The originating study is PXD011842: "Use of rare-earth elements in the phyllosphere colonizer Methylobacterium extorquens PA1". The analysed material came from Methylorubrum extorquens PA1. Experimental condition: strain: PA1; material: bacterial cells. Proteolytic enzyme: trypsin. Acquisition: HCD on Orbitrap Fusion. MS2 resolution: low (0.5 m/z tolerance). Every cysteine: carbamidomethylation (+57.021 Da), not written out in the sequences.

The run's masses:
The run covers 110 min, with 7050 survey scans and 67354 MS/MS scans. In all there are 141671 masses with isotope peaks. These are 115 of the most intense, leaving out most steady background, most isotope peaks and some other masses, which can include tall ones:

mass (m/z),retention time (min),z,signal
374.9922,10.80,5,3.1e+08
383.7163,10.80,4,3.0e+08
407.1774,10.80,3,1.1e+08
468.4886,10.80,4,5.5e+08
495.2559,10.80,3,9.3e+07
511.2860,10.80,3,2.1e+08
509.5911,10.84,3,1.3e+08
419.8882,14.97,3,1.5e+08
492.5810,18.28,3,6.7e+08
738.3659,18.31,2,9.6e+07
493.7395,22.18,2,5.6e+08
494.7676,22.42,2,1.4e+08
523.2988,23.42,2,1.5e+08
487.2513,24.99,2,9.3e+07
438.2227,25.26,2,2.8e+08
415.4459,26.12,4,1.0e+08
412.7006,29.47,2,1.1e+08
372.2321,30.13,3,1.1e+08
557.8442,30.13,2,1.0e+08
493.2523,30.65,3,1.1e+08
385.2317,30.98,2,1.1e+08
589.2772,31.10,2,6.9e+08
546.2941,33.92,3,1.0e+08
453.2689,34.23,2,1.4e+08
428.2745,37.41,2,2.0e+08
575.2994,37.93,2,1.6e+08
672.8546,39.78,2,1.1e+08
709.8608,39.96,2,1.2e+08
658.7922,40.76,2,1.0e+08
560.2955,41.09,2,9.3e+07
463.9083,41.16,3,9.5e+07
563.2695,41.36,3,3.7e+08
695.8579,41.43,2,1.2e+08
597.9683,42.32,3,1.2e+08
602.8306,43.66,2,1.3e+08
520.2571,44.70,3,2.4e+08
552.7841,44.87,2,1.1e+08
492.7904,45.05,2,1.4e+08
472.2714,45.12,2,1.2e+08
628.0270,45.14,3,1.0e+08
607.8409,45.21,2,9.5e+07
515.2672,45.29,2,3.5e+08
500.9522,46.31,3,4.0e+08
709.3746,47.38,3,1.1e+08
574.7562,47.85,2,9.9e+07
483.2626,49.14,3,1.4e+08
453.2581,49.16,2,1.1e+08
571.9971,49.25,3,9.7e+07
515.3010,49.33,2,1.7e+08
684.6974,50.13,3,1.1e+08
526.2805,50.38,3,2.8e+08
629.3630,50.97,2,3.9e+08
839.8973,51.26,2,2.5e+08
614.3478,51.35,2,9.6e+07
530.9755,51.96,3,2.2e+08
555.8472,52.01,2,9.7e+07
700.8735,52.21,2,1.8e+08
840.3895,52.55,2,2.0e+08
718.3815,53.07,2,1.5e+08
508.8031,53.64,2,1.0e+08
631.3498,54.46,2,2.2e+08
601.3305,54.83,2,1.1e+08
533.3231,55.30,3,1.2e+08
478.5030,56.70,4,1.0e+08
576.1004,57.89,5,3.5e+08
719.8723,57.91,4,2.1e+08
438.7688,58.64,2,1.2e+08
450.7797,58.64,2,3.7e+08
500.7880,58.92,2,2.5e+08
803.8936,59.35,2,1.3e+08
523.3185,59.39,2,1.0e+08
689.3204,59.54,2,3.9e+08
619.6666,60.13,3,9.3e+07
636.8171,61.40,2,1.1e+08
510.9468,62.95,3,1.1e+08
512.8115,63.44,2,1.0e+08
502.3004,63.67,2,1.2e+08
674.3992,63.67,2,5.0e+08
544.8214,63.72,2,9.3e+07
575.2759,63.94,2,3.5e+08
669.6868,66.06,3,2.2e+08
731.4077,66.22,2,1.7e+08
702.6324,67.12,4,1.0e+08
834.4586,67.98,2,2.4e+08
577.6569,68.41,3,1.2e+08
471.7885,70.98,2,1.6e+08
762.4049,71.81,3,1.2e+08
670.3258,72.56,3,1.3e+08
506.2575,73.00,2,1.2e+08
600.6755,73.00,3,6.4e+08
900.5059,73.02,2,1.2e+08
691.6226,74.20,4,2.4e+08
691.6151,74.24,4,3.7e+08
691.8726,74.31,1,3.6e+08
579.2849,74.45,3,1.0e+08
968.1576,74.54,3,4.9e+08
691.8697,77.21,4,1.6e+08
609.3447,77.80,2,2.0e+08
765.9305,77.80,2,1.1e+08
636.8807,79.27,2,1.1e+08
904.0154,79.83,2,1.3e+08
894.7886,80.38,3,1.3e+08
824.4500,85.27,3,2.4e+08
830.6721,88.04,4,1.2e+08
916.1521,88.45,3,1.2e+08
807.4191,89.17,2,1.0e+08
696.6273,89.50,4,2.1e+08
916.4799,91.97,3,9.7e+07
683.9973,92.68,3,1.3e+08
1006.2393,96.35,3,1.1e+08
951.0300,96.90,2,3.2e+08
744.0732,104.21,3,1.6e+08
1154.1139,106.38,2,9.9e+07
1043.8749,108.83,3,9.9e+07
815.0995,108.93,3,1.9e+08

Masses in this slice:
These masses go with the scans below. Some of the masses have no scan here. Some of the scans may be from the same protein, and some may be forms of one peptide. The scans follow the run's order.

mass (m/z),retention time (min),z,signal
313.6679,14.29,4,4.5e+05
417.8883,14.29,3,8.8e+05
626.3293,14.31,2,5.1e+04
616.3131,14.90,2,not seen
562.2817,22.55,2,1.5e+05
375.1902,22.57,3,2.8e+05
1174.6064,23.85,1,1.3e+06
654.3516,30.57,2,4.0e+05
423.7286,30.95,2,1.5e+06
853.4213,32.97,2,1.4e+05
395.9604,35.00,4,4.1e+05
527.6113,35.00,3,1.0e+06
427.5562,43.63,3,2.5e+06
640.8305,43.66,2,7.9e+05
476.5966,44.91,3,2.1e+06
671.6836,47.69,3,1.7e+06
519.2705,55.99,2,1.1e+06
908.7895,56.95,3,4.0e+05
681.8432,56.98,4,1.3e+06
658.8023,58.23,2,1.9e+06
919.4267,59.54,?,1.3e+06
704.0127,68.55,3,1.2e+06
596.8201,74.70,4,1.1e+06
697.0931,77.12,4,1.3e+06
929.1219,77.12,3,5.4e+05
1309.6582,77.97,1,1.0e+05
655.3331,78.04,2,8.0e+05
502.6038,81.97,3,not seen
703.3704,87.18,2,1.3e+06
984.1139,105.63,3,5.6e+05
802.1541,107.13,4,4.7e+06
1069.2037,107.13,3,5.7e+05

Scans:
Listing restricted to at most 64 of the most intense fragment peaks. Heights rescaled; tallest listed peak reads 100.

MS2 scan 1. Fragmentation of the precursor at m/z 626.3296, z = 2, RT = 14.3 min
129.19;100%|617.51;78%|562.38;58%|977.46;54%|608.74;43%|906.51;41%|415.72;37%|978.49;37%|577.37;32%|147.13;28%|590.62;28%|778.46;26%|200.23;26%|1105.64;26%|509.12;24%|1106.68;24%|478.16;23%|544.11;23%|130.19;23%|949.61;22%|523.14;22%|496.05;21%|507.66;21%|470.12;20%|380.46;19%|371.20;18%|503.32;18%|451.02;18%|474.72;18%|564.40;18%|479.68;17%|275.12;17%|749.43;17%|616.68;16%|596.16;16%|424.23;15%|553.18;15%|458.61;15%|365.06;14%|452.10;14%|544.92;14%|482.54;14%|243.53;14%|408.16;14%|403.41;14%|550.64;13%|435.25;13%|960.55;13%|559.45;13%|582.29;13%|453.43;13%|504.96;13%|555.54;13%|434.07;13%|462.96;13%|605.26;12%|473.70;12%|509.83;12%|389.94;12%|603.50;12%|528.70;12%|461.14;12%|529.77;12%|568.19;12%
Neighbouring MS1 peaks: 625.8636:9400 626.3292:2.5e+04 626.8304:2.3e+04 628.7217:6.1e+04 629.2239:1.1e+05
Top hit: VRDMFEQAKK
Match probability: 99%
Protein: ATP-dependent zinc metalloprotease FtsH (ftsH, A0A1S1P8X0, Methylorubrum extorquens)
Peak identities: 147.13 is y1, 603.50 is y5, 371.20 is b3, 778.46 is b6, 906.51 is b7, 977.46 is b8, 1105.64 is b9, 129.19 is y1-H2O, 960.55 is b8-NH3, 617.51 is parent-H2O++, 978.49 is b8 M+1

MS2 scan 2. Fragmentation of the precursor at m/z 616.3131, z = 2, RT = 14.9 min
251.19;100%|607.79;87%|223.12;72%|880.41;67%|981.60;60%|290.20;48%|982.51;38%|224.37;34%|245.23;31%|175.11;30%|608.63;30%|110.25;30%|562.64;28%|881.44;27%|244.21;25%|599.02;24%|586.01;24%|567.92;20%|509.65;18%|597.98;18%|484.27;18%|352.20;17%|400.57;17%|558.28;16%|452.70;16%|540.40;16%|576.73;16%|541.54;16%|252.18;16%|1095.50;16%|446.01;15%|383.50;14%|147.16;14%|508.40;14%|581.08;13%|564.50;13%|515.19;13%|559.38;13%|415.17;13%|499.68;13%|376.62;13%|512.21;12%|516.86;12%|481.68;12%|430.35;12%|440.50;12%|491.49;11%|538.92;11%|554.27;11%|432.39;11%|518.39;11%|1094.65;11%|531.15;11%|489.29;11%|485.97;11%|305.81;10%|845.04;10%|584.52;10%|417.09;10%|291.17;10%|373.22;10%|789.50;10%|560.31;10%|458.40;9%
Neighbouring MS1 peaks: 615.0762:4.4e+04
Top hit: HLTPQDIHDR
Match probability: 99%
Protein: Phytoene desaturase (Phytoene dehydrogenase) (ctrI, A0A2N9ANX6, Methylorubrum extorquens)
Peak identities: 175.11 is y1, 290.20 is y2, 540.40 is y4, 880.41 is y7, 981.60 is y8, 491.49 is y8++, 1094.65 is y9, 251.19 is b2, 352.20 is b3, 223.12 is a2, 607.79 is parent-H2O++, 881.44 is y7 M+1, 982.51 is y8 M+1

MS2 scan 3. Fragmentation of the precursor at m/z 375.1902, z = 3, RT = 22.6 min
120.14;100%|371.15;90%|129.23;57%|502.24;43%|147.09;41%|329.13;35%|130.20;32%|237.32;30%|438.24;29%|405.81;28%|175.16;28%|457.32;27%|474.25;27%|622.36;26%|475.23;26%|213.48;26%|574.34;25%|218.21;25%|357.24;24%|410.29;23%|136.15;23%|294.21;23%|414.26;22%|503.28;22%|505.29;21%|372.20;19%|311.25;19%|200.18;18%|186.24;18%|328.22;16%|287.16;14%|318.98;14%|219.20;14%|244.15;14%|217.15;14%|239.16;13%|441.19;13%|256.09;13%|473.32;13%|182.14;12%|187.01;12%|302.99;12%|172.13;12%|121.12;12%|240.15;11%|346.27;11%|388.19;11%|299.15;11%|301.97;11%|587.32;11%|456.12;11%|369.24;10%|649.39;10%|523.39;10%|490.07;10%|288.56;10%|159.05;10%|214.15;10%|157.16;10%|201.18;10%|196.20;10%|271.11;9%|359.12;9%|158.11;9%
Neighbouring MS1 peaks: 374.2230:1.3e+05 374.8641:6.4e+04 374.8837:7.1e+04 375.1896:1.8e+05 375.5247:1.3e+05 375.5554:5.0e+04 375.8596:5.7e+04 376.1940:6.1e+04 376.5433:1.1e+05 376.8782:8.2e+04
Top hit: VRDMFEQAK
Match probability: 95%
Protein: ATP-dependent zinc metalloprotease FtsH (ftsH, A0A1S1P8X0, Methylorubrum extorquens)
Peak identities: 147.09 is y1, 218.21 is y2, 346.27 is y3, 622.36 is y5, 256.09 is b2, 371.15 is b3, 186.24 is b3++, 502.24 is b4, 649.39 is b5, 328.22 is y3-H2O, 329.13 is y3-NH3, 239.16 is b2-NH3, 120.14 is imm. F, 372.20 is b3 M+1

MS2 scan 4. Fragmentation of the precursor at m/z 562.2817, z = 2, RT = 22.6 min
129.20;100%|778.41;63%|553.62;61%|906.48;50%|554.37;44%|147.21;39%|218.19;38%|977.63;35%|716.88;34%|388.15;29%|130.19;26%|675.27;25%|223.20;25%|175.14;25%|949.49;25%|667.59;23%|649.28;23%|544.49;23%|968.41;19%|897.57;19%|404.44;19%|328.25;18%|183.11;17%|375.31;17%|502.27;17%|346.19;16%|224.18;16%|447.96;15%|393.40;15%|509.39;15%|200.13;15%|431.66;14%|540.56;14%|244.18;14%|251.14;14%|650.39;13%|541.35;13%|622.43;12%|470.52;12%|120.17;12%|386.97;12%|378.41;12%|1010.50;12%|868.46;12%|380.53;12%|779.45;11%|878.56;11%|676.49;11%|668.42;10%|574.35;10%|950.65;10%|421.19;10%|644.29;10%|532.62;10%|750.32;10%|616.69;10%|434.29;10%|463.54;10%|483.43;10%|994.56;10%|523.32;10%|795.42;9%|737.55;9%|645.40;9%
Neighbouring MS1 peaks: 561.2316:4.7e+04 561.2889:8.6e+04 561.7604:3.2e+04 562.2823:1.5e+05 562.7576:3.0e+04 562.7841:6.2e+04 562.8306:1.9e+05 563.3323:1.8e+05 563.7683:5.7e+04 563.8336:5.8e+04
The same neutral mass as scan 3, at another charge and at about the same time. Shared peaks include scan 3's b4, b5, y1, y2, y3 and y5.
Top hit: VRDMFEQAK
Match probability: 85%
Protein: ATP-dependent zinc metalloprotease FtsH (ftsH, A0A1S1P8X0, Methylorubrum extorquens)
Peak identities: 147.21 is y1, 218.19 is y2, 346.19 is y3, 622.43 is y5, 868.46 is y7, 502.27 is b4, 649.28 is b5, 778.41 is b6, 906.48 is b7, 977.63 is b8, 129.20 is y1-H2O, 328.25 is y3-H2O, 553.62 is parent-H2O++, 120.17 is imm. F, 779.45 is b6 M+1

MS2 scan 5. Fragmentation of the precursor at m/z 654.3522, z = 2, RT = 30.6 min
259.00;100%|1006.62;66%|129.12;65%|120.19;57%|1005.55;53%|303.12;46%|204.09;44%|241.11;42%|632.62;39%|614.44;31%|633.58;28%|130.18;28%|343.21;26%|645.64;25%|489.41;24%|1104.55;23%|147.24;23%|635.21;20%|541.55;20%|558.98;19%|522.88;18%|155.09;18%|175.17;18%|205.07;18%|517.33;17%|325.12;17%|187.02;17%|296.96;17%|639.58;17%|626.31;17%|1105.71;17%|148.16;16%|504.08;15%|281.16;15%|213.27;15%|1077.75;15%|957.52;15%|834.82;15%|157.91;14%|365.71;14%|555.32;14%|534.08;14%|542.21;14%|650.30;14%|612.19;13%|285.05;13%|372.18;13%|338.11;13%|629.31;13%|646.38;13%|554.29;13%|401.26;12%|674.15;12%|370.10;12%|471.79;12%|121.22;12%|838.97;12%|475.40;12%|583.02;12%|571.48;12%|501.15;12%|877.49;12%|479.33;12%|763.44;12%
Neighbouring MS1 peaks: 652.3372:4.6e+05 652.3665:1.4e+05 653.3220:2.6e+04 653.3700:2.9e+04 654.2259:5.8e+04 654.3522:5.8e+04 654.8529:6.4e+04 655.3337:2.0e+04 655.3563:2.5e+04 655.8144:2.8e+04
Top hit: TYRELVGGEVGK
Match probability: 90%
Protein: Phytoene desaturase (Phytoene dehydrogenase) (ctrI, A0A2N9ANX6, Methylorubrum extorquens)
Peak identities: 147.24 is y1, 204.09 is y2, 303.12 is y3, 489.41 is y5, 1005.55 is b9, 1104.55 is b10, 129.12 is y1-H2O, 646.38 is b5-NH3, 1105.71 is b10 M+1

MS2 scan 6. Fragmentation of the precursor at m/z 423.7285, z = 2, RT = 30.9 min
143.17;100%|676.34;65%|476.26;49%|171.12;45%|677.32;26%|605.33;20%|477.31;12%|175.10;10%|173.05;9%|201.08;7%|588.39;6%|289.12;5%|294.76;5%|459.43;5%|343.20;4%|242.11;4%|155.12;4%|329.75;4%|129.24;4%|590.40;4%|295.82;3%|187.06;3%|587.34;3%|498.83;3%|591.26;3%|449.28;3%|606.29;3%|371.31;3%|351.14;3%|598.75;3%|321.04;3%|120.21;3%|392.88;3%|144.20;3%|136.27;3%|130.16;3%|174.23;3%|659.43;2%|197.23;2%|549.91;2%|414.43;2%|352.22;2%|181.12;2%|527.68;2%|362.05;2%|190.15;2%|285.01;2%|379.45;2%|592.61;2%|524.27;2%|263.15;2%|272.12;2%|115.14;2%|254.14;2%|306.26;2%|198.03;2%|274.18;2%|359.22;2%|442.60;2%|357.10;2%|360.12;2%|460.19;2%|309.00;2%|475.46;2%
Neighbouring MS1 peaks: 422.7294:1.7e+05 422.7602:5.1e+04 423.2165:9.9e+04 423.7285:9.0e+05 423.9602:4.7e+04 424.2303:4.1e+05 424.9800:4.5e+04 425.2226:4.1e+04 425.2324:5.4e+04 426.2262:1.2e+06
Top hit: AVAEGLMR
Match probability: 98%
Protein: Phytoene desaturase (Phytoene dehydrogenase) (ctrI, A0A2N9ANX6, Methylorubrum extorquens)
Peak identities: 175.10 is y1, 476.26 is y4, 605.33 is y5, 676.34 is y6, 171.12 is b2, 242.11 is b3, 371.31 is b4, 289.12 is y2-NH3, 587.34 is y5-H2O, 143.17 is a2, 343.20 is a4, 477.31 is y4 M+1, 606.29 is y5 M+1, 677.32 is y6 M+1

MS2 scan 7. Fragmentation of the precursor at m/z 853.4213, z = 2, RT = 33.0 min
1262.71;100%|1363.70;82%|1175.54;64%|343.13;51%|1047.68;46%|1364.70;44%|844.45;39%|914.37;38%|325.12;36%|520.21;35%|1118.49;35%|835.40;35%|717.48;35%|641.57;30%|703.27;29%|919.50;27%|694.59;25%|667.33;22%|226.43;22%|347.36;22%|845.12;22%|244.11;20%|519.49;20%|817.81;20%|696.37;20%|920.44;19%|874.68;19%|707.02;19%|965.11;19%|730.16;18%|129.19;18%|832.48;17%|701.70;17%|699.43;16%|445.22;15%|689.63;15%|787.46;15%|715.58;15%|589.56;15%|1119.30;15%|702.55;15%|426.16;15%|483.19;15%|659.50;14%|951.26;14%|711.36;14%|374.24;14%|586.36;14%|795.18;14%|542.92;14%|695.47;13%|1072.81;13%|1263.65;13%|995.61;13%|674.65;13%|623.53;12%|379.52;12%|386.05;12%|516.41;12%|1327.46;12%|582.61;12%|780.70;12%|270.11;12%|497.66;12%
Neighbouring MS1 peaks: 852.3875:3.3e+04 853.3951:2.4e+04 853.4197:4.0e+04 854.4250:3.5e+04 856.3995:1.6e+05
Top hit: DKVTSGAQSDIEQATR
Match probability: 99%
Protein: ATP-dependent zinc metalloprotease FtsH (ftsH, A0A1S1P8X0, Methylorubrum extorquens)
Peak identities: 347.36 is y3, 717.48 is y6, 832.48 is y7, 919.50 is y8, 1047.68 is y9, 1118.49 is y10, 1175.54 is y11, 1262.71 is y12, 1363.70 is y13, 244.11 is b2, 343.13 is b3, 659.50 is b7, 787.46 is b8, 586.36 is y5-H2O, 699.43 is y6-H2O, 325.12 is b3-H2O, 426.16 is b4-H2O, 844.45 is parent-H2O++, 920.44 is y8 M+1, 1119.30 is y10 M+1, 1263.65 is y12 M+1, 1364.70 is y13 M+1

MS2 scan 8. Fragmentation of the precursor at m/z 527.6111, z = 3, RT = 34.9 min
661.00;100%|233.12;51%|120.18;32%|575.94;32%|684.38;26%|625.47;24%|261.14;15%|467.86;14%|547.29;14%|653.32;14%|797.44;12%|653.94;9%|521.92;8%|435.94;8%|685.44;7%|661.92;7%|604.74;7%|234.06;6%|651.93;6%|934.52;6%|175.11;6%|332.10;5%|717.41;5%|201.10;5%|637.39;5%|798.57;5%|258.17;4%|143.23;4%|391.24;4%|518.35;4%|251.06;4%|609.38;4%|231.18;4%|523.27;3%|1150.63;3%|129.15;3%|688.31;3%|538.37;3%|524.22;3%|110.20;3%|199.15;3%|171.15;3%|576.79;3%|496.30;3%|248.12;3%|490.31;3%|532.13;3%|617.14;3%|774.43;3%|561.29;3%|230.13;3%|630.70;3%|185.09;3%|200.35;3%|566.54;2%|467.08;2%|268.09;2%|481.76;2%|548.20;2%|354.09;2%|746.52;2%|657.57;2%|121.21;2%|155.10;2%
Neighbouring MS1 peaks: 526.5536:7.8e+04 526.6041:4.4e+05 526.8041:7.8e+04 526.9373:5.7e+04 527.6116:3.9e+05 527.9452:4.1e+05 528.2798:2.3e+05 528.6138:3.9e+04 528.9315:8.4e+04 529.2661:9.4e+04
Top hit: FIAVSEHLHGVSER
Match probability: 99%
Protein: Phytoene desaturase (Phytoene dehydrogenase) (ctrI, A0A2N9ANX6, Methylorubrum extorquens)
Peak identities: 175.11 is y1, 391.24 is y3, 490.31 is y4, 547.29 is y5, 684.38 is y6, 797.44 is y7, 934.52 is y8, 467.86 is y8++, 1150.63 is y10, 575.94 is y10++, 625.47 is y11++, 661.00 is y12++, 717.41 is y13++, 261.14 is b2, 518.35 is b5, 233.12 is a2, 521.92 is parent-H2O+++, 110.20 is imm. H, 120.18 is imm. F, 548.20 is y5 M+1, 685.44 is y6 M+1, 798.57 is y7 M+1

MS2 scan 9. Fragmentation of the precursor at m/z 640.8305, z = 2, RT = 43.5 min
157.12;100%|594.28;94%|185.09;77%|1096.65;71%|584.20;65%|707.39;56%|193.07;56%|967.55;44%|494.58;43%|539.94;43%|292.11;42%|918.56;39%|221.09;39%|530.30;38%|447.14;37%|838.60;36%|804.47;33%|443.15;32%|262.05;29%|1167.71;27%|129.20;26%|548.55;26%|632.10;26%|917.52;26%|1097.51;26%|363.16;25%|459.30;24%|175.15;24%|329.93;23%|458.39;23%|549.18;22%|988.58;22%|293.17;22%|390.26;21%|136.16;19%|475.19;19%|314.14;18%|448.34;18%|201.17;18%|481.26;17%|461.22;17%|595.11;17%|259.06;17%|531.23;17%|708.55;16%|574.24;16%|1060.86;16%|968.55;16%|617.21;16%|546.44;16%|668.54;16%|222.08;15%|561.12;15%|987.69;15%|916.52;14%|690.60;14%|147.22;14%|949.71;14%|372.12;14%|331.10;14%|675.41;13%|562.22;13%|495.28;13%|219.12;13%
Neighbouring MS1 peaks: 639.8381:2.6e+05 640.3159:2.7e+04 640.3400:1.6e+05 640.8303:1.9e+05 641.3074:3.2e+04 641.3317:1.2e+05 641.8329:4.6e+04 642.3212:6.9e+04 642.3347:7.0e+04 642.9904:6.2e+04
Top hit: IAEEMIFGKDK
Match probability: 99%
Protein: ATP-dependent zinc metalloprotease FtsH (ftsH, A0A1S1P8X0, Methylorubrum extorquens)
Peak identities: 147.22 is y1, 262.05 is y2, 390.26 is y3, 447.14 is y4, 594.28 is y5, 707.39 is y6, 838.60 is y7, 967.55 is y8, 1096.65 is y9, 1167.71 is y10, 584.20 is y10++, 185.09 is b2, 314.14 is b3, 443.15 is b4, 574.24 is b5, 129.20 is y1-H2O, 372.12 is y3-H2O, 157.12 is a2, 632.10 is parent-H2O++, 595.11 is y5 M+1, 708.55 is y6 M+1, 968.55 is y8 M+1, 1097.51 is y9 M+1

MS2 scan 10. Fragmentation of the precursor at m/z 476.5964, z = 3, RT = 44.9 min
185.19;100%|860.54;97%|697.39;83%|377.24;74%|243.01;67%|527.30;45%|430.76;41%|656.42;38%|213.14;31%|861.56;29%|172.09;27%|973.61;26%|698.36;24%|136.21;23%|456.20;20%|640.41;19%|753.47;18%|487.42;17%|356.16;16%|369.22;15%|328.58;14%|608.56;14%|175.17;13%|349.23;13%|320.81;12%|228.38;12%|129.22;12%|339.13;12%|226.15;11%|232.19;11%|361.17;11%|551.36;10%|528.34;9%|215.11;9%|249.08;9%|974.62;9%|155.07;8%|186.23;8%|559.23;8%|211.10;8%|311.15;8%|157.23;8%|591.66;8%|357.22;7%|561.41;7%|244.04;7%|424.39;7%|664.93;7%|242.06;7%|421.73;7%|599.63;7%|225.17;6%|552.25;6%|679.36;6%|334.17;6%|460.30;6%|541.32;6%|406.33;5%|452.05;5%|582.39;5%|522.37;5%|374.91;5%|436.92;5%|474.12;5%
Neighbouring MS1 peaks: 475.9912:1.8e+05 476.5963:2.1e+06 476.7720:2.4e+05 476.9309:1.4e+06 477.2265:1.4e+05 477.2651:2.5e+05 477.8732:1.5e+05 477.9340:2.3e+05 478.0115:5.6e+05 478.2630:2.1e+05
Top hit: VLNGAIYGLASHGR
Match probability: 99%
Protein: Phytoene desaturase (Phytoene dehydrogenase) (ctrI, A0A2N9ANX6, Methylorubrum extorquens)
Peak identities: 175.17 is y1, 232.19 is y2, 369.22 is y3, 456.20 is y4, 527.30 is y5, 640.41 is y6, 320.81 is y6++, 697.39 is y7, 860.54 is y8, 430.76 is y8++, 973.61 is y9, 487.42 is y9++, 608.56 is y12++, 664.93 is y13++, 213.14 is b2, 157.23 is y1-H2O, 215.11 is y2-NH3, 679.36 is y7-H2O, 421.73 is y8-H2O++, 185.19 is a2, 349.23 is y7++ or y10+++, 551.36 is y11++ or b6-NH3, 136.21 is imm. Y, 528.34 is y5 M+1, 698.36 is y7 M+1, 861.56 is y8 M+1, 974.62 is y9 M+1

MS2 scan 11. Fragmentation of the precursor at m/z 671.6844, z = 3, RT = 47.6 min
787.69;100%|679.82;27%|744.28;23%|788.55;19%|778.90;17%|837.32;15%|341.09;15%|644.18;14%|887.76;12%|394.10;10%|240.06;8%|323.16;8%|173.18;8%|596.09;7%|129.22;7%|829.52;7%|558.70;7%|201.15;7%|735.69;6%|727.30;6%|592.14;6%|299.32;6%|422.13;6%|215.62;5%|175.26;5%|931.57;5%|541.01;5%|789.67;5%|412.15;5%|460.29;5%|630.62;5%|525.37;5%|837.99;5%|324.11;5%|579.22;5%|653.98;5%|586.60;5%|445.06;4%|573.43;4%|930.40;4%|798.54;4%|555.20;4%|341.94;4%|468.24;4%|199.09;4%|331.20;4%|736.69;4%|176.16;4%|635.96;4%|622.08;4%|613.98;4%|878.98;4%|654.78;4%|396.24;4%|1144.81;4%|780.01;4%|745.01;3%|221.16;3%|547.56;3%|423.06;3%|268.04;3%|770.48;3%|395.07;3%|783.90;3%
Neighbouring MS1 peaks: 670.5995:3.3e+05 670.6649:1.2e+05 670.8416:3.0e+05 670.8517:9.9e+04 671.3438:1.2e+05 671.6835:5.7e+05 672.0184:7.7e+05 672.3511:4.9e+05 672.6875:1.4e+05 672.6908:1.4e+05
Top hit: [Gln->pyro-Glu]-QQTVSEATAQKIDAEVRR
Match probability: 99%
Protein: ATP-dependent zinc metalloprotease FtsH (ftsH, A0A1S1P8X0, Methylorubrum extorquens)
Peak identities: 175.26 is y1, 331.20 is y2, 644.18 is y11++, 679.82 is y12++, 744.28 is y13++, 787.69 is y14++, 837.32 is y15++, 887.76 is y16++, 240.06 is b2, 341.09 is b3, 323.16 is b3-H2O, 778.90 is y14-NH3++ or y14-H2O++

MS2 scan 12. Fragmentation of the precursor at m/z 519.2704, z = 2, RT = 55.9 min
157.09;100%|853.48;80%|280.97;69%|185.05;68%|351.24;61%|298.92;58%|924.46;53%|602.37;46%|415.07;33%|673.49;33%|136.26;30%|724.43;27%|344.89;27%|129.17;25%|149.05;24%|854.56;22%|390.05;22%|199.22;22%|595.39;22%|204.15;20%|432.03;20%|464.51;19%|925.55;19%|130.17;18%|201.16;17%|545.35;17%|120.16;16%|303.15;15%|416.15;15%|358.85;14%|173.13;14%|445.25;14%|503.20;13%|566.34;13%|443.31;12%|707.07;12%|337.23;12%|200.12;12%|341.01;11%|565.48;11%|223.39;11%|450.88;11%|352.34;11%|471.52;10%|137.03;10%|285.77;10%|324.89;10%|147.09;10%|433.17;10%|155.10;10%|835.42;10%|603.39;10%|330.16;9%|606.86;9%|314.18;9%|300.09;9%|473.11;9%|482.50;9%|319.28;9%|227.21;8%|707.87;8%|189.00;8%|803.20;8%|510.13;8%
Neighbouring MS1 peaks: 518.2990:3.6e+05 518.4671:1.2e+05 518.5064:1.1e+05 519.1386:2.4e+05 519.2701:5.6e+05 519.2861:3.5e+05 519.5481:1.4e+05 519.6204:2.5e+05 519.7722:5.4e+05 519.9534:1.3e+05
Against scan 9, the neutral mass is about 243.12 Da lighter. The peaks in common include that scan's b2, b3, b4 and y1. Shifted by that mass: that scan's y4 to 204.15 (y2 here), y5 to 351.24 (y3 here), y7 to 595.39 (y5 here), y8 to 724.43 (y6 here), y9 to 853.48 (y7 here).
Top hit: IAEEMIFGK
Match probability: 99%
Protein: ATP-dependent zinc metalloprotease FtsH (ftsH, A0A1S1P8X0, Methylorubrum extorquens)
Peak identities: 147.09 is y1, 204.15 is y2, 351.24 is y3, 595.39 is y5, 724.43 is y6, 853.48 is y7, 924.46 is y8, 185.05 is b2, 314.18 is b3, 443.31 is b4, 129.17 is y1-H2O, 835.42 is y7-H2O, 157.09 is a2, 120.16 is imm. F, 352.34 is y3 M+1, 854.56 is y7 M+1, 925.55 is y8 M+1

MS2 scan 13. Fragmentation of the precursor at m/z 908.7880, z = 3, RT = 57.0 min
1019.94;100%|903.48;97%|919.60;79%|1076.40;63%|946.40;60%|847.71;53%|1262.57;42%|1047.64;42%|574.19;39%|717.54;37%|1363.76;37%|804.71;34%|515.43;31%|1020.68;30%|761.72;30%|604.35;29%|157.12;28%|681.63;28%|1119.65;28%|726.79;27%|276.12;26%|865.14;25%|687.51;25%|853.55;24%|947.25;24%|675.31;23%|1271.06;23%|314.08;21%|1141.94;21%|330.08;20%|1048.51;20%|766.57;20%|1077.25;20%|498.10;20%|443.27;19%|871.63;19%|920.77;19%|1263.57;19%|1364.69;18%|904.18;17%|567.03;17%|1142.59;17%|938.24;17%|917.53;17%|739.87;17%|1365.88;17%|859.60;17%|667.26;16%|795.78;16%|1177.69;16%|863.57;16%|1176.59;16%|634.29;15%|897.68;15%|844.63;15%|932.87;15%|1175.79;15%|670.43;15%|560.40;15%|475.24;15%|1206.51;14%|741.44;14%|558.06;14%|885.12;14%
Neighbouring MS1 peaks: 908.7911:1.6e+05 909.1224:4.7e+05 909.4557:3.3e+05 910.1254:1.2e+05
Relative to scan 7, this peptide measures about 1018.51 Da heavier. Recurring here: that scan's y6, y8, y9, y11 and y13.
Top hit: IAEEMIFGKDKVTSGAQSDIEQATR
Match probability: 99%
Protein: ATP-dependent zinc metalloprotease FtsH (ftsH, A0A1S1P8X0, Methylorubrum extorquens)
Peak identities: 276.12 is y2, 475.24 is y4, 604.35 is y5, 717.54 is y6, 919.60 is y8, 1047.64 is y9, 1175.79 is y11, 1363.76 is y13, 853.55 is y16++, 917.53 is y17++, 946.40 is y18++, 1019.94 is y19++, 1076.40 is y20++, 1141.94 is y21++, 761.72 is y21+++, 1206.51 is y22++, 1271.06 is y23++, 847.71 is y23+++, 314.08 is b3, 443.27 is b4, 574.19 is b5, 687.51 is b6, 681.63 is b12++, 766.57 is b14-H2O++, 938.24 is b18-H2O++, 863.57 is a8, 157.12 is y1-H2O or a2, 670.43 is b19+++ or b6-NH3, 1262.57 is y12 or b11, 920.77 is y8 M+1, 1048.51 is y9 M+1, 1364.69 is y13 M+1

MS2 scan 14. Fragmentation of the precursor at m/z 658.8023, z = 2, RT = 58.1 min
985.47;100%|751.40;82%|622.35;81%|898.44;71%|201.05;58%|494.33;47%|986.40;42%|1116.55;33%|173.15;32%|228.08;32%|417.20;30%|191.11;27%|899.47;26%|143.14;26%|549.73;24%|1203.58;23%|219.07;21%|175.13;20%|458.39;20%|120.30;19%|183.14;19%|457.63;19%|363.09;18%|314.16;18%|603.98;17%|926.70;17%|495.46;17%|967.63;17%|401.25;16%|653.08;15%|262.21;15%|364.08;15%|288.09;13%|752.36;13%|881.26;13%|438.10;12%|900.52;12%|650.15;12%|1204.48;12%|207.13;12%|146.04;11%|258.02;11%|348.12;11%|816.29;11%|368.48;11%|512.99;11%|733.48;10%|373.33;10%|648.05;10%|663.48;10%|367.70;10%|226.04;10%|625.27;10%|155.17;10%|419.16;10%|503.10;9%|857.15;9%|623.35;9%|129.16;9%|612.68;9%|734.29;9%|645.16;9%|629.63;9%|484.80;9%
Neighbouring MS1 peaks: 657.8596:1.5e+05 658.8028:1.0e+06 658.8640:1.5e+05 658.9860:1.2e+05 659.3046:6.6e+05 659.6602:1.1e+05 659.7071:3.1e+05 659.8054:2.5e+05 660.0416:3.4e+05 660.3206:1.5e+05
Top hit: LSMSFEQMTSR
Match probability: 99%
Protein: ATP-dependent zinc metalloprotease FtsH (ftsH, A0A1S1P8X0, Methylorubrum extorquens)
Peak identities: 175.13 is y1, 262.21 is y2, 363.09 is y3, 494.33 is y4, 622.35 is y5, 751.40 is y6, 898.44 is y7, 985.47 is y8, 1116.55 is y9, 1203.58 is y10, 201.05 is b2, 419.16 is b4, 183.14 is b2-H2O, 314.16 is b3-H2O, 401.25 is b4-H2O, 173.15 is a2, 495.46 is y4 M+1, 623.35 is y5 M+1, 752.36 is y6 M+1, 899.47 is y7 M+1, 986.40 is y8 M+1, 1204.48 is y10 M+1

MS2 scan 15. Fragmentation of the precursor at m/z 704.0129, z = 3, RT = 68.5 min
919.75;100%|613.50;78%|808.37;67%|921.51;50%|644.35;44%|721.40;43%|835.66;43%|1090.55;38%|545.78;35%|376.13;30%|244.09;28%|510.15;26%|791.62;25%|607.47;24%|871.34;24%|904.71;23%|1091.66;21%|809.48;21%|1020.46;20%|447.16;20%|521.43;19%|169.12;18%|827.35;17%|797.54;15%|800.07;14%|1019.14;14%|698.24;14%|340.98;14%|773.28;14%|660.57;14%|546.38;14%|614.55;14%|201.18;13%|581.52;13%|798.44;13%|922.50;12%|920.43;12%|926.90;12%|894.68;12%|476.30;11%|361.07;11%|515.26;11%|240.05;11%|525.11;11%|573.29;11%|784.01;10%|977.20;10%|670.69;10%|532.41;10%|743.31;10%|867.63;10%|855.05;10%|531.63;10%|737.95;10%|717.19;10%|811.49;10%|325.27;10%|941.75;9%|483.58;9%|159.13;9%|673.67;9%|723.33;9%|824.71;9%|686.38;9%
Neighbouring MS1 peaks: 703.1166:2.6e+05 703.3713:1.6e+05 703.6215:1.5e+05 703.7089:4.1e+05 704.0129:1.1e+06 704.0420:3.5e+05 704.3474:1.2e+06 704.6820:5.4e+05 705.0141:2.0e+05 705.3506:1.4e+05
Top hit: TRDGITPYDAVISNMDSVR
Match probability: 99%
Protein: Phytoene desaturase (Phytoene dehydrogenase) (ctrI, A0A2N9ANX6, Methylorubrum extorquens)
Peak identities: 476.30 is y4, 607.47 is y5, 721.40 is y6, 808.37 is y7, 921.51 is y8, 926.90 is y17++, 644.35 is b6, 1090.55 is b10, 545.78 is b10++, 686.38 is b13-H2O++, 698.24 is parent-H2O+++, 809.48 is y7 M+1, 922.50 is y8 M+1

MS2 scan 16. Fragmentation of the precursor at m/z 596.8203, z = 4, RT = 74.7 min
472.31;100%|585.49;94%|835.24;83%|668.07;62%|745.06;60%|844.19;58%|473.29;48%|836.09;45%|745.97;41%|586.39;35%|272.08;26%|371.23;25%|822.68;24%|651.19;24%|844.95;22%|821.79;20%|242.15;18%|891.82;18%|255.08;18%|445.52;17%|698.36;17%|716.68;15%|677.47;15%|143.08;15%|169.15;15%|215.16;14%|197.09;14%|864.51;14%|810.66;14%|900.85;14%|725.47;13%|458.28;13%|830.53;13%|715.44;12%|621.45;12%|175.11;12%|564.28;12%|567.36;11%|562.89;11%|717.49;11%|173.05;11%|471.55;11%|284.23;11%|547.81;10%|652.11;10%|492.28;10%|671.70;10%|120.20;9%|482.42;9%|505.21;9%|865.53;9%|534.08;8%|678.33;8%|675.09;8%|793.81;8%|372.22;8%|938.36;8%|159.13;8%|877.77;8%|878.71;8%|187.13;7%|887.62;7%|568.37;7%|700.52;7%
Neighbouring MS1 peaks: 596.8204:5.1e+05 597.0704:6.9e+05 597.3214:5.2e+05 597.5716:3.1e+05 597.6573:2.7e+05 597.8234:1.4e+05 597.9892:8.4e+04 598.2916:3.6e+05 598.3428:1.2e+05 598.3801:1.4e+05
Top hit: AAVLHEGGFRFDMGPTILTVPR
Match probability: 99%
Protein: Phytoene desaturase (Phytoene dehydrogenase) (ctrI, A0A2N9ANX6, Methylorubrum extorquens)
Peak identities: 175.11 is y1, 272.08 is y2, 371.23 is y3, 472.31 is y4, 585.49 is y5, 698.36 is y6, 143.08 is b2, 242.15 is b3, 492.28 is b5, 621.45 is b6, 716.68 is b13++, 745.06 is b14++, 844.19 is b16++, 567.36 is y5-H2O, 120.20 is imm. F, 372.22 is y3 M+1, 586.39 is y5 M+1

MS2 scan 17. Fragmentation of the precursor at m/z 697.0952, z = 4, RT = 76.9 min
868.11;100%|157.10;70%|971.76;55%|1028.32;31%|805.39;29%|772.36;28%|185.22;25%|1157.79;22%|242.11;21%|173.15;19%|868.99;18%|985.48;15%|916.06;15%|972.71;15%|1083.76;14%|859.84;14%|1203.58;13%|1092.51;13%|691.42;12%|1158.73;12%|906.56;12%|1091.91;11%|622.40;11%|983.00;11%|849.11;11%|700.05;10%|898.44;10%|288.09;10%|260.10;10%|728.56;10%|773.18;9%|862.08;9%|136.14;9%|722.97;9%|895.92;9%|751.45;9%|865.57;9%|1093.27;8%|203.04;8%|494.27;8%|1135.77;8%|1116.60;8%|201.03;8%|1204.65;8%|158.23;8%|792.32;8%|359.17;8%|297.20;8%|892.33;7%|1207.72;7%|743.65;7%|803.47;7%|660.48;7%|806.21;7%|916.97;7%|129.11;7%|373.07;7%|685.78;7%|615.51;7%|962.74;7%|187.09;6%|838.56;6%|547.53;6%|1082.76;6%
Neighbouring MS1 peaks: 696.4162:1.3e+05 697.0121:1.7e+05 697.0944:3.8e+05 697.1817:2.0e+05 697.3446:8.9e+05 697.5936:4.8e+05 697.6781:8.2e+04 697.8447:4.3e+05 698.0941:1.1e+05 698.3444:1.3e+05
Compared with scan 14, the neutral mass is about 1468.76 Da heavier. Recurring here: scan 14's y4, y5, y6, y7, y8, y9 and y10.
Top hit: ALGMVMQLPERDKLSMSFEQMTSR
Match probability: 99%
Protein: ATP-dependent zinc metalloprotease FtsH (ftsH, A0A1S1P8X0, Methylorubrum extorquens)
Peak identities: 494.27 is y4, 622.40 is y5, 751.45 is y6, 898.44 is y7, 985.48 is y8, 1116.60 is y9, 1203.58 is y10, 722.97 is y12++, 971.76 is y16++, 1028.32 is y17++, 685.78 is y17+++, 1092.51 is y18++, 728.56 is y18+++, 1157.79 is y19++, 805.39 is y20+++, 849.11 is y21+++, 868.11 is y22+++, 185.22 is b2, 242.11 is b3, 1082.76 is b19++, 962.74 is y16-H2O++, 157.10 is a2 or y1-H2O, 1204.65 is y10 M+1

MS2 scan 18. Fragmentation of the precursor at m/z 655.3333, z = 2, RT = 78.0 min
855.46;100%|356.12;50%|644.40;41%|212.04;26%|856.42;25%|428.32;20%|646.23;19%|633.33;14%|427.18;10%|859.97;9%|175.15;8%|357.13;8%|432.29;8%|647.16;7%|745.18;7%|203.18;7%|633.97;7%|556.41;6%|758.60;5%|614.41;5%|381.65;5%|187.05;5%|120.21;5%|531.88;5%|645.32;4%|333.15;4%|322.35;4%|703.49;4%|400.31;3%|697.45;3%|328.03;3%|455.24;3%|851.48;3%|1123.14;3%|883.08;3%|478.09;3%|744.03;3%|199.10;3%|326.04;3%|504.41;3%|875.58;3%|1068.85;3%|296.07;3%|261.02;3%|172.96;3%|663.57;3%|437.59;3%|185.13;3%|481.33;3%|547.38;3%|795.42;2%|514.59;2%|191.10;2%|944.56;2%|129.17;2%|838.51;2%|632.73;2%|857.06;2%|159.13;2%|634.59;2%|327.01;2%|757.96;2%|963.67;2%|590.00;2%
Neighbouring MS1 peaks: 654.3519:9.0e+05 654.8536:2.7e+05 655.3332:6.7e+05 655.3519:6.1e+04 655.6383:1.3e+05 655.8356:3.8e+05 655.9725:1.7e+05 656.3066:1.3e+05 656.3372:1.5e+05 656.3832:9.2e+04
Top hit: [Gln->pyro-Glu]-QIMVPNPDVTGR
Match probability: 99%
Protein: ATP-dependent zinc metalloprotease FtsH (ftsH, A0A1S1P8X0, Methylorubrum extorquens)
Peak identities: 175.15 is y1, 333.15 is y3, 432.29 is y4, 547.38 is y5, 644.40 is y6, 855.46 is y8, 428.32 is y8++, 356.12 is b3, 455.24 is b4, 838.51 is y8-NH3, 427.18 is a4, 646.23 is parent-H2O++, 357.13 is b3 M+1, 645.32 is y6 M+1, 856.42 is y8 M+1

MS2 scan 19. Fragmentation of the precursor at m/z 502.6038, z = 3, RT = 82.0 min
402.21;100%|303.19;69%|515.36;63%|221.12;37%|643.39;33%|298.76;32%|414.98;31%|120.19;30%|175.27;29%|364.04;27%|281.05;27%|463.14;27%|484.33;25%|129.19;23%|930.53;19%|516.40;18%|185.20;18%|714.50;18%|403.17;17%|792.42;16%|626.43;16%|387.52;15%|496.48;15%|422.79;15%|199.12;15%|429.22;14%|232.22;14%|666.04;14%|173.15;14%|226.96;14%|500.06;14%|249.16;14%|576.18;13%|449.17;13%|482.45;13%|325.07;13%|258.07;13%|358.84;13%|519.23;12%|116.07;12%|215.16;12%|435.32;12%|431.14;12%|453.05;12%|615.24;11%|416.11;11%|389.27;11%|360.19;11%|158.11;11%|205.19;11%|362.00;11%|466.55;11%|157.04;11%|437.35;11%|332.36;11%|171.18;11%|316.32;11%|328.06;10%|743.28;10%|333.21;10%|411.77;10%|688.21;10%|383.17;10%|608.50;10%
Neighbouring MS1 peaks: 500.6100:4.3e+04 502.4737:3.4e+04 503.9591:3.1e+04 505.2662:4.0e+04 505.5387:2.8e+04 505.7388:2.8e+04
Top hit: TFDVLSEAQLVAGR
Match probability: 99%
Protein: Uncharacterized protein (BK022_05030, A0A1S1P903, Methylorubrum extorquens)
Peak identities: 175.27 is y1, 232.22 is y2, 303.19 is y3, 402.21 is y4, 515.36 is y5, 643.39 is y6, 714.50 is y7, 930.53 is y9, 249.16 is b2, 463.14 is b4, 792.42 is b7, 496.48 is b9++, 158.11 is y1-NH3, 215.16 is y2-NH3, 626.43 is y6-NH3, 221.12 is a2, 120.19 is imm. F, 403.17 is y4 M+1, 516.40 is y5 M+1

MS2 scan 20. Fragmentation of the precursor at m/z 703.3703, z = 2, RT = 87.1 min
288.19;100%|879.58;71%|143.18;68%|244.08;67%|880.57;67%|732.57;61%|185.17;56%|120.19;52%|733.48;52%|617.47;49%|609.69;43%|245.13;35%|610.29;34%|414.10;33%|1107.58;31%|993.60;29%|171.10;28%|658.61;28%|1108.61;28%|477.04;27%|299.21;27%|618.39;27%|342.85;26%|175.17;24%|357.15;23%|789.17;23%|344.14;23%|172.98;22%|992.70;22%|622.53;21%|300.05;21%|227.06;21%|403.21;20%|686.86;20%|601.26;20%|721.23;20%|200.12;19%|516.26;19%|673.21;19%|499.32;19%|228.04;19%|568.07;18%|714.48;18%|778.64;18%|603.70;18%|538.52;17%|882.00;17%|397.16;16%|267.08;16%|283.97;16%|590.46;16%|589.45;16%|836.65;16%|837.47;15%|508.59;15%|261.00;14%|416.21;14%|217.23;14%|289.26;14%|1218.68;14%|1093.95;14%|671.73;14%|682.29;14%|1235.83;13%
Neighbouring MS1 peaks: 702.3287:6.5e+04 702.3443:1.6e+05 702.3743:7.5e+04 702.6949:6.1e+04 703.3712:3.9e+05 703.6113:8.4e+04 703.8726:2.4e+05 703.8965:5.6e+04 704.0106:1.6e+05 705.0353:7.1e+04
Top hit: AVQDLFDTIDLR
Match probability: 99%
Protein: Phytoene desaturase (Phytoene dehydrogenase) (ctrI, A0A2N9ANX6, Methylorubrum extorquens)
Peak identities: 175.17 is y1, 288.19 is y2, 403.21 is y3, 516.26 is y4, 617.47 is y5, 732.57 is y6, 879.58 is y7, 992.70 is y8, 1107.58 is y9, 171.10 is b2, 299.21 is b3, 414.10 is b4, 397.16 is b4-NH3, 143.18 is a2, 499.32 is a5 or y4-NH3, 120.19 is imm. F

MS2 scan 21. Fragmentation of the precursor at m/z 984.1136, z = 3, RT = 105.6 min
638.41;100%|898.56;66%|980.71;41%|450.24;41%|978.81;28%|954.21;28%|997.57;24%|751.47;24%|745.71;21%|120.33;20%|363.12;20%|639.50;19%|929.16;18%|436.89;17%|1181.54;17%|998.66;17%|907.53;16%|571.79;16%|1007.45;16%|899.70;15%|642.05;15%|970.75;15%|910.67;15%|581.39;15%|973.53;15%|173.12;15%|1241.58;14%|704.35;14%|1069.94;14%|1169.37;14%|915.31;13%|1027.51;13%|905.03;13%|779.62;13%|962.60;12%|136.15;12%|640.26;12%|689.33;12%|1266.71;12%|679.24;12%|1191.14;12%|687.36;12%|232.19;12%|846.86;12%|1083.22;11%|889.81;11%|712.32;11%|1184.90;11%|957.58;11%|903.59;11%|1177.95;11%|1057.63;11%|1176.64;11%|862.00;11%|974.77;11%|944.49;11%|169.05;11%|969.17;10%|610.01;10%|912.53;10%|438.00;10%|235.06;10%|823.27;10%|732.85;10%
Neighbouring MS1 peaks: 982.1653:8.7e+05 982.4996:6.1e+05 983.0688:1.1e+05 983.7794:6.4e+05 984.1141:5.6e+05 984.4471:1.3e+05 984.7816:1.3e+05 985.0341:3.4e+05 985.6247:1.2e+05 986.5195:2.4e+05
Top hit: WGFSPELGTVAYGDNNDEVFLGMSMGR as its M+1 isotope
Match probability: 90%
Protein: ATP-dependent zinc metalloprotease FtsH (ftsH, A0A1S1P8X0, Methylorubrum extorquens)
Peak identities: 232.19 is y2, 450.24 is y4, 581.39 is y5, 638.41 is y6, 751.47 is y7, 898.56 is y8, 997.57 is y9, 1241.58 is y11, 704.35 is b6, 912.53 is b17++, 957.58 is b9-H2O, 136.15 is imm. Y, 639.50 is y6 M+1, 899.70 is y8 M+1, 998.66 is y9 M+1

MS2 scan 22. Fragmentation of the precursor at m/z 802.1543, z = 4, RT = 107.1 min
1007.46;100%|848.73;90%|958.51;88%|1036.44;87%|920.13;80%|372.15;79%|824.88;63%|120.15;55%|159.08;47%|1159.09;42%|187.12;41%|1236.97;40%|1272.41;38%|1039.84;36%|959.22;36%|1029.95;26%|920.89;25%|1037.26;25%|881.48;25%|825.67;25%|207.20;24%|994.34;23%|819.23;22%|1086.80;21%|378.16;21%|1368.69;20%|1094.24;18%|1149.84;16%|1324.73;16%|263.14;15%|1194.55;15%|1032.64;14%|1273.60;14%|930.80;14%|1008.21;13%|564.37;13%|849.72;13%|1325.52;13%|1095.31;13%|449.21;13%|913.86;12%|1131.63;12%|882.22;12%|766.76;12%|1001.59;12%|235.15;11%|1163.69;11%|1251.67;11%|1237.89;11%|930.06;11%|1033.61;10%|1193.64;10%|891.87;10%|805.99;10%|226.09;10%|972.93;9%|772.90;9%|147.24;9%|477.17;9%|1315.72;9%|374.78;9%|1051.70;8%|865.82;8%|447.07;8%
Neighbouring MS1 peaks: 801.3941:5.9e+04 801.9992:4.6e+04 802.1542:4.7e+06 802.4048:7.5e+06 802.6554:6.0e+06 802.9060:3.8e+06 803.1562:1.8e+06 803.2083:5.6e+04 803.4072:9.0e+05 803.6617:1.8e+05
Top hit: VSFDDVAGVEEAKEDLQEIVEFLRDPQK
Match probability: 99%
Protein: ATP-dependent zinc metalloprotease FtsH (ftsH, A0A1S1P8X0, Methylorubrum extorquens)
Peak identities: 147.24 is y1, 372.15 is y3, 1032.64 is y8, 1131.63 is y9, 865.82 is y14++, 930.06 is y15++, 994.34 is y16++, 1094.24 is y18++, 772.90 is y19+++, 805.99 is y20+++, 1236.97 is y21++, 824.88 is y21+++, 1272.41 is y22++, 848.73 is y22+++, 920.13 is y24+++, 958.51 is y25+++, 1007.46 is y26+++, 1036.44 is y27+++, 187.12 is b2, 449.21 is b4, 564.37 is b5, 159.08 is a2, 120.15 is imm. F, 1033.61 is y8 M+1

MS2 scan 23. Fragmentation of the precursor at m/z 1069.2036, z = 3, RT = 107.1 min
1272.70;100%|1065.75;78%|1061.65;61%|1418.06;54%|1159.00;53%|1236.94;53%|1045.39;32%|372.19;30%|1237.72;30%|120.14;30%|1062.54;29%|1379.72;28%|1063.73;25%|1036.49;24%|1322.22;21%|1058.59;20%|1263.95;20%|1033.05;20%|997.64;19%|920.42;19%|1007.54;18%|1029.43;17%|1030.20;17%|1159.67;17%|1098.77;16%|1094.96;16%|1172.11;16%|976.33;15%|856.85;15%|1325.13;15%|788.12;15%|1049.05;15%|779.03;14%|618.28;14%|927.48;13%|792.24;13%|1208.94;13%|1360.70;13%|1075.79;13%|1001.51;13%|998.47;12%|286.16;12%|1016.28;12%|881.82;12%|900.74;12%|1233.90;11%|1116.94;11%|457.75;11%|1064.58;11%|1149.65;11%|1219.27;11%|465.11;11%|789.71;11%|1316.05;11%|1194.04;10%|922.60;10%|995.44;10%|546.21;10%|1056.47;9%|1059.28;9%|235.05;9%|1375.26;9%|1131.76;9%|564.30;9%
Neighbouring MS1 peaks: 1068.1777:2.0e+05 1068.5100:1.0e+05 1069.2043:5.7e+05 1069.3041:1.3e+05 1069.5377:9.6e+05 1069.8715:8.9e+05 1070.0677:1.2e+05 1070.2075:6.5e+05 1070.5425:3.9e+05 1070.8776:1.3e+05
Same neutral mass as scan 22, at another charge and at about the same time. The peaks in common include that scan's b5, y3, y9, y21++ and y27+++.
Top hit: VSFDDVAGVEEAKEDLQEIVEFLRDPQK
Match probability: 90%
Protein: ATP-dependent zinc metalloprotease FtsH (ftsH, A0A1S1P8X0, Methylorubrum extorquens)
Peak identities: 372.19 is y3, 1131.76 is y9, 1159.00 is y19++, 1236.94 is y21++, 1036.49 is y27+++, 564.30 is b5, 1418.06 is b25++, 546.21 is b5-H2O, 1001.51 is b10-H2O or y26-H2O+++, 120.14 is imm. F

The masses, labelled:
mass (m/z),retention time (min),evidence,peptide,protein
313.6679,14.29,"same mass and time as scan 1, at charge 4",VRDMFEQAKK,ftsH
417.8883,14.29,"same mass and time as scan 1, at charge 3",VRDMFEQAKK,ftsH
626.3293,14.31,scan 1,VRDMFEQAKK,ftsH
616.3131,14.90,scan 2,HLTPQDIHDR,ctrI
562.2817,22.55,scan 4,VRDMFEQAK,ftsH
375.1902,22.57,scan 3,VRDMFEQAK,ftsH
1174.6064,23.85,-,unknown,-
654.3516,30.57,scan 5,TYRELVGGEVGK,ctrI
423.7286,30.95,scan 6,AVAEGLMR,ctrI
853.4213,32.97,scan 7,DKVTSGAQSDIEQATR,ftsH
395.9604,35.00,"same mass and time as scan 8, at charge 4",FIAVSEHLHGVSER,ctrI
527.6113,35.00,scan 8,FIAVSEHLHGVSER,ctrI
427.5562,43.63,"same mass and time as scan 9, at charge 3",IAEEMIFGKDK,ftsH
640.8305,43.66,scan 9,IAEEMIFGKDK,ftsH
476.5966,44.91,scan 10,VLNGAIYGLASHGR,ctrI
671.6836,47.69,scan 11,[Gln->pyro-Glu]-QQTVSEATAQKIDAEVRR,ftsH
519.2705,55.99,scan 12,IAEEMIFGK,ftsH
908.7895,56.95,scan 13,IAEEMIFGKDKVTSGAQSDIEQATR,ftsH
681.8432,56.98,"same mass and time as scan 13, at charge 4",IAEEMIFGKDKVTSGAQSDIEQATR,ftsH
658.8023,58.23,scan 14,LSMSFEQMTSR,ftsH
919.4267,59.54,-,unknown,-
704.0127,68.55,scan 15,TRDGITPYDAVISNMDSVR,ctrI
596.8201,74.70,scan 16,AAVLHEGGFRFDMGPTILTVPR,ctrI
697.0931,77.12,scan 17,ALGMVMQLPERDKLSMSFEQMTSR,ftsH
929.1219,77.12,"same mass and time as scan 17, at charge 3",ALGMVMQLPERDKLSMSFEQMTSR,ftsH
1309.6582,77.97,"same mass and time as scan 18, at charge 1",[Gln->pyro-Glu]-QIMVPNPDVTGR,ftsH
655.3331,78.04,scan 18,[Gln->pyro-Glu]-QIMVPNPDVTGR,ftsH
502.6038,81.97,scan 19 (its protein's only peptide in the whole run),TFDVLSEAQLVAGR,Uncharacterized protein (A0A1S1P903) (rests on one peptide)
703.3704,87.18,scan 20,AVQDLFDTIDLR,ctrI
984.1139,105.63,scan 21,WGFSPELGTVAYGDNNDEVFLGMSMGR as its M+1 isotope,ftsH
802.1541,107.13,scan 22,VSFDDVAGVEEAKEDLQEIVEFLRDPQK,ftsH
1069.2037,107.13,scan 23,VSFDDVAGVEEAKEDLQEIVEFLRDPQK,ftsH

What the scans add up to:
- Scans 1, 3, 4, 7, 9, 11, 12, 13, 14, 17, 18, 21, 22 and 23: 12 peptides of ATP-dependent zinc metalloprotease FtsH (ftsH, A0A1S1P8X0, Methylorubrum extorquens). These scans cover residues 153-180, 237-246, 320-331, 446-469, 478-502 and 511-555 of its 642 residues.
- Scans 2, 5, 6, 8, 10, 15, 16 and 20: 8 peptides of Phytoene desaturase (Phytoene dehydrogenase) (ctrI, A0A2N9ANX6, Methylorubrum extorquens). These scans cover residues 43-64, 129-142, 148-159, 235-242, 272-302, 427-436 and 439-452 of its 512 residues.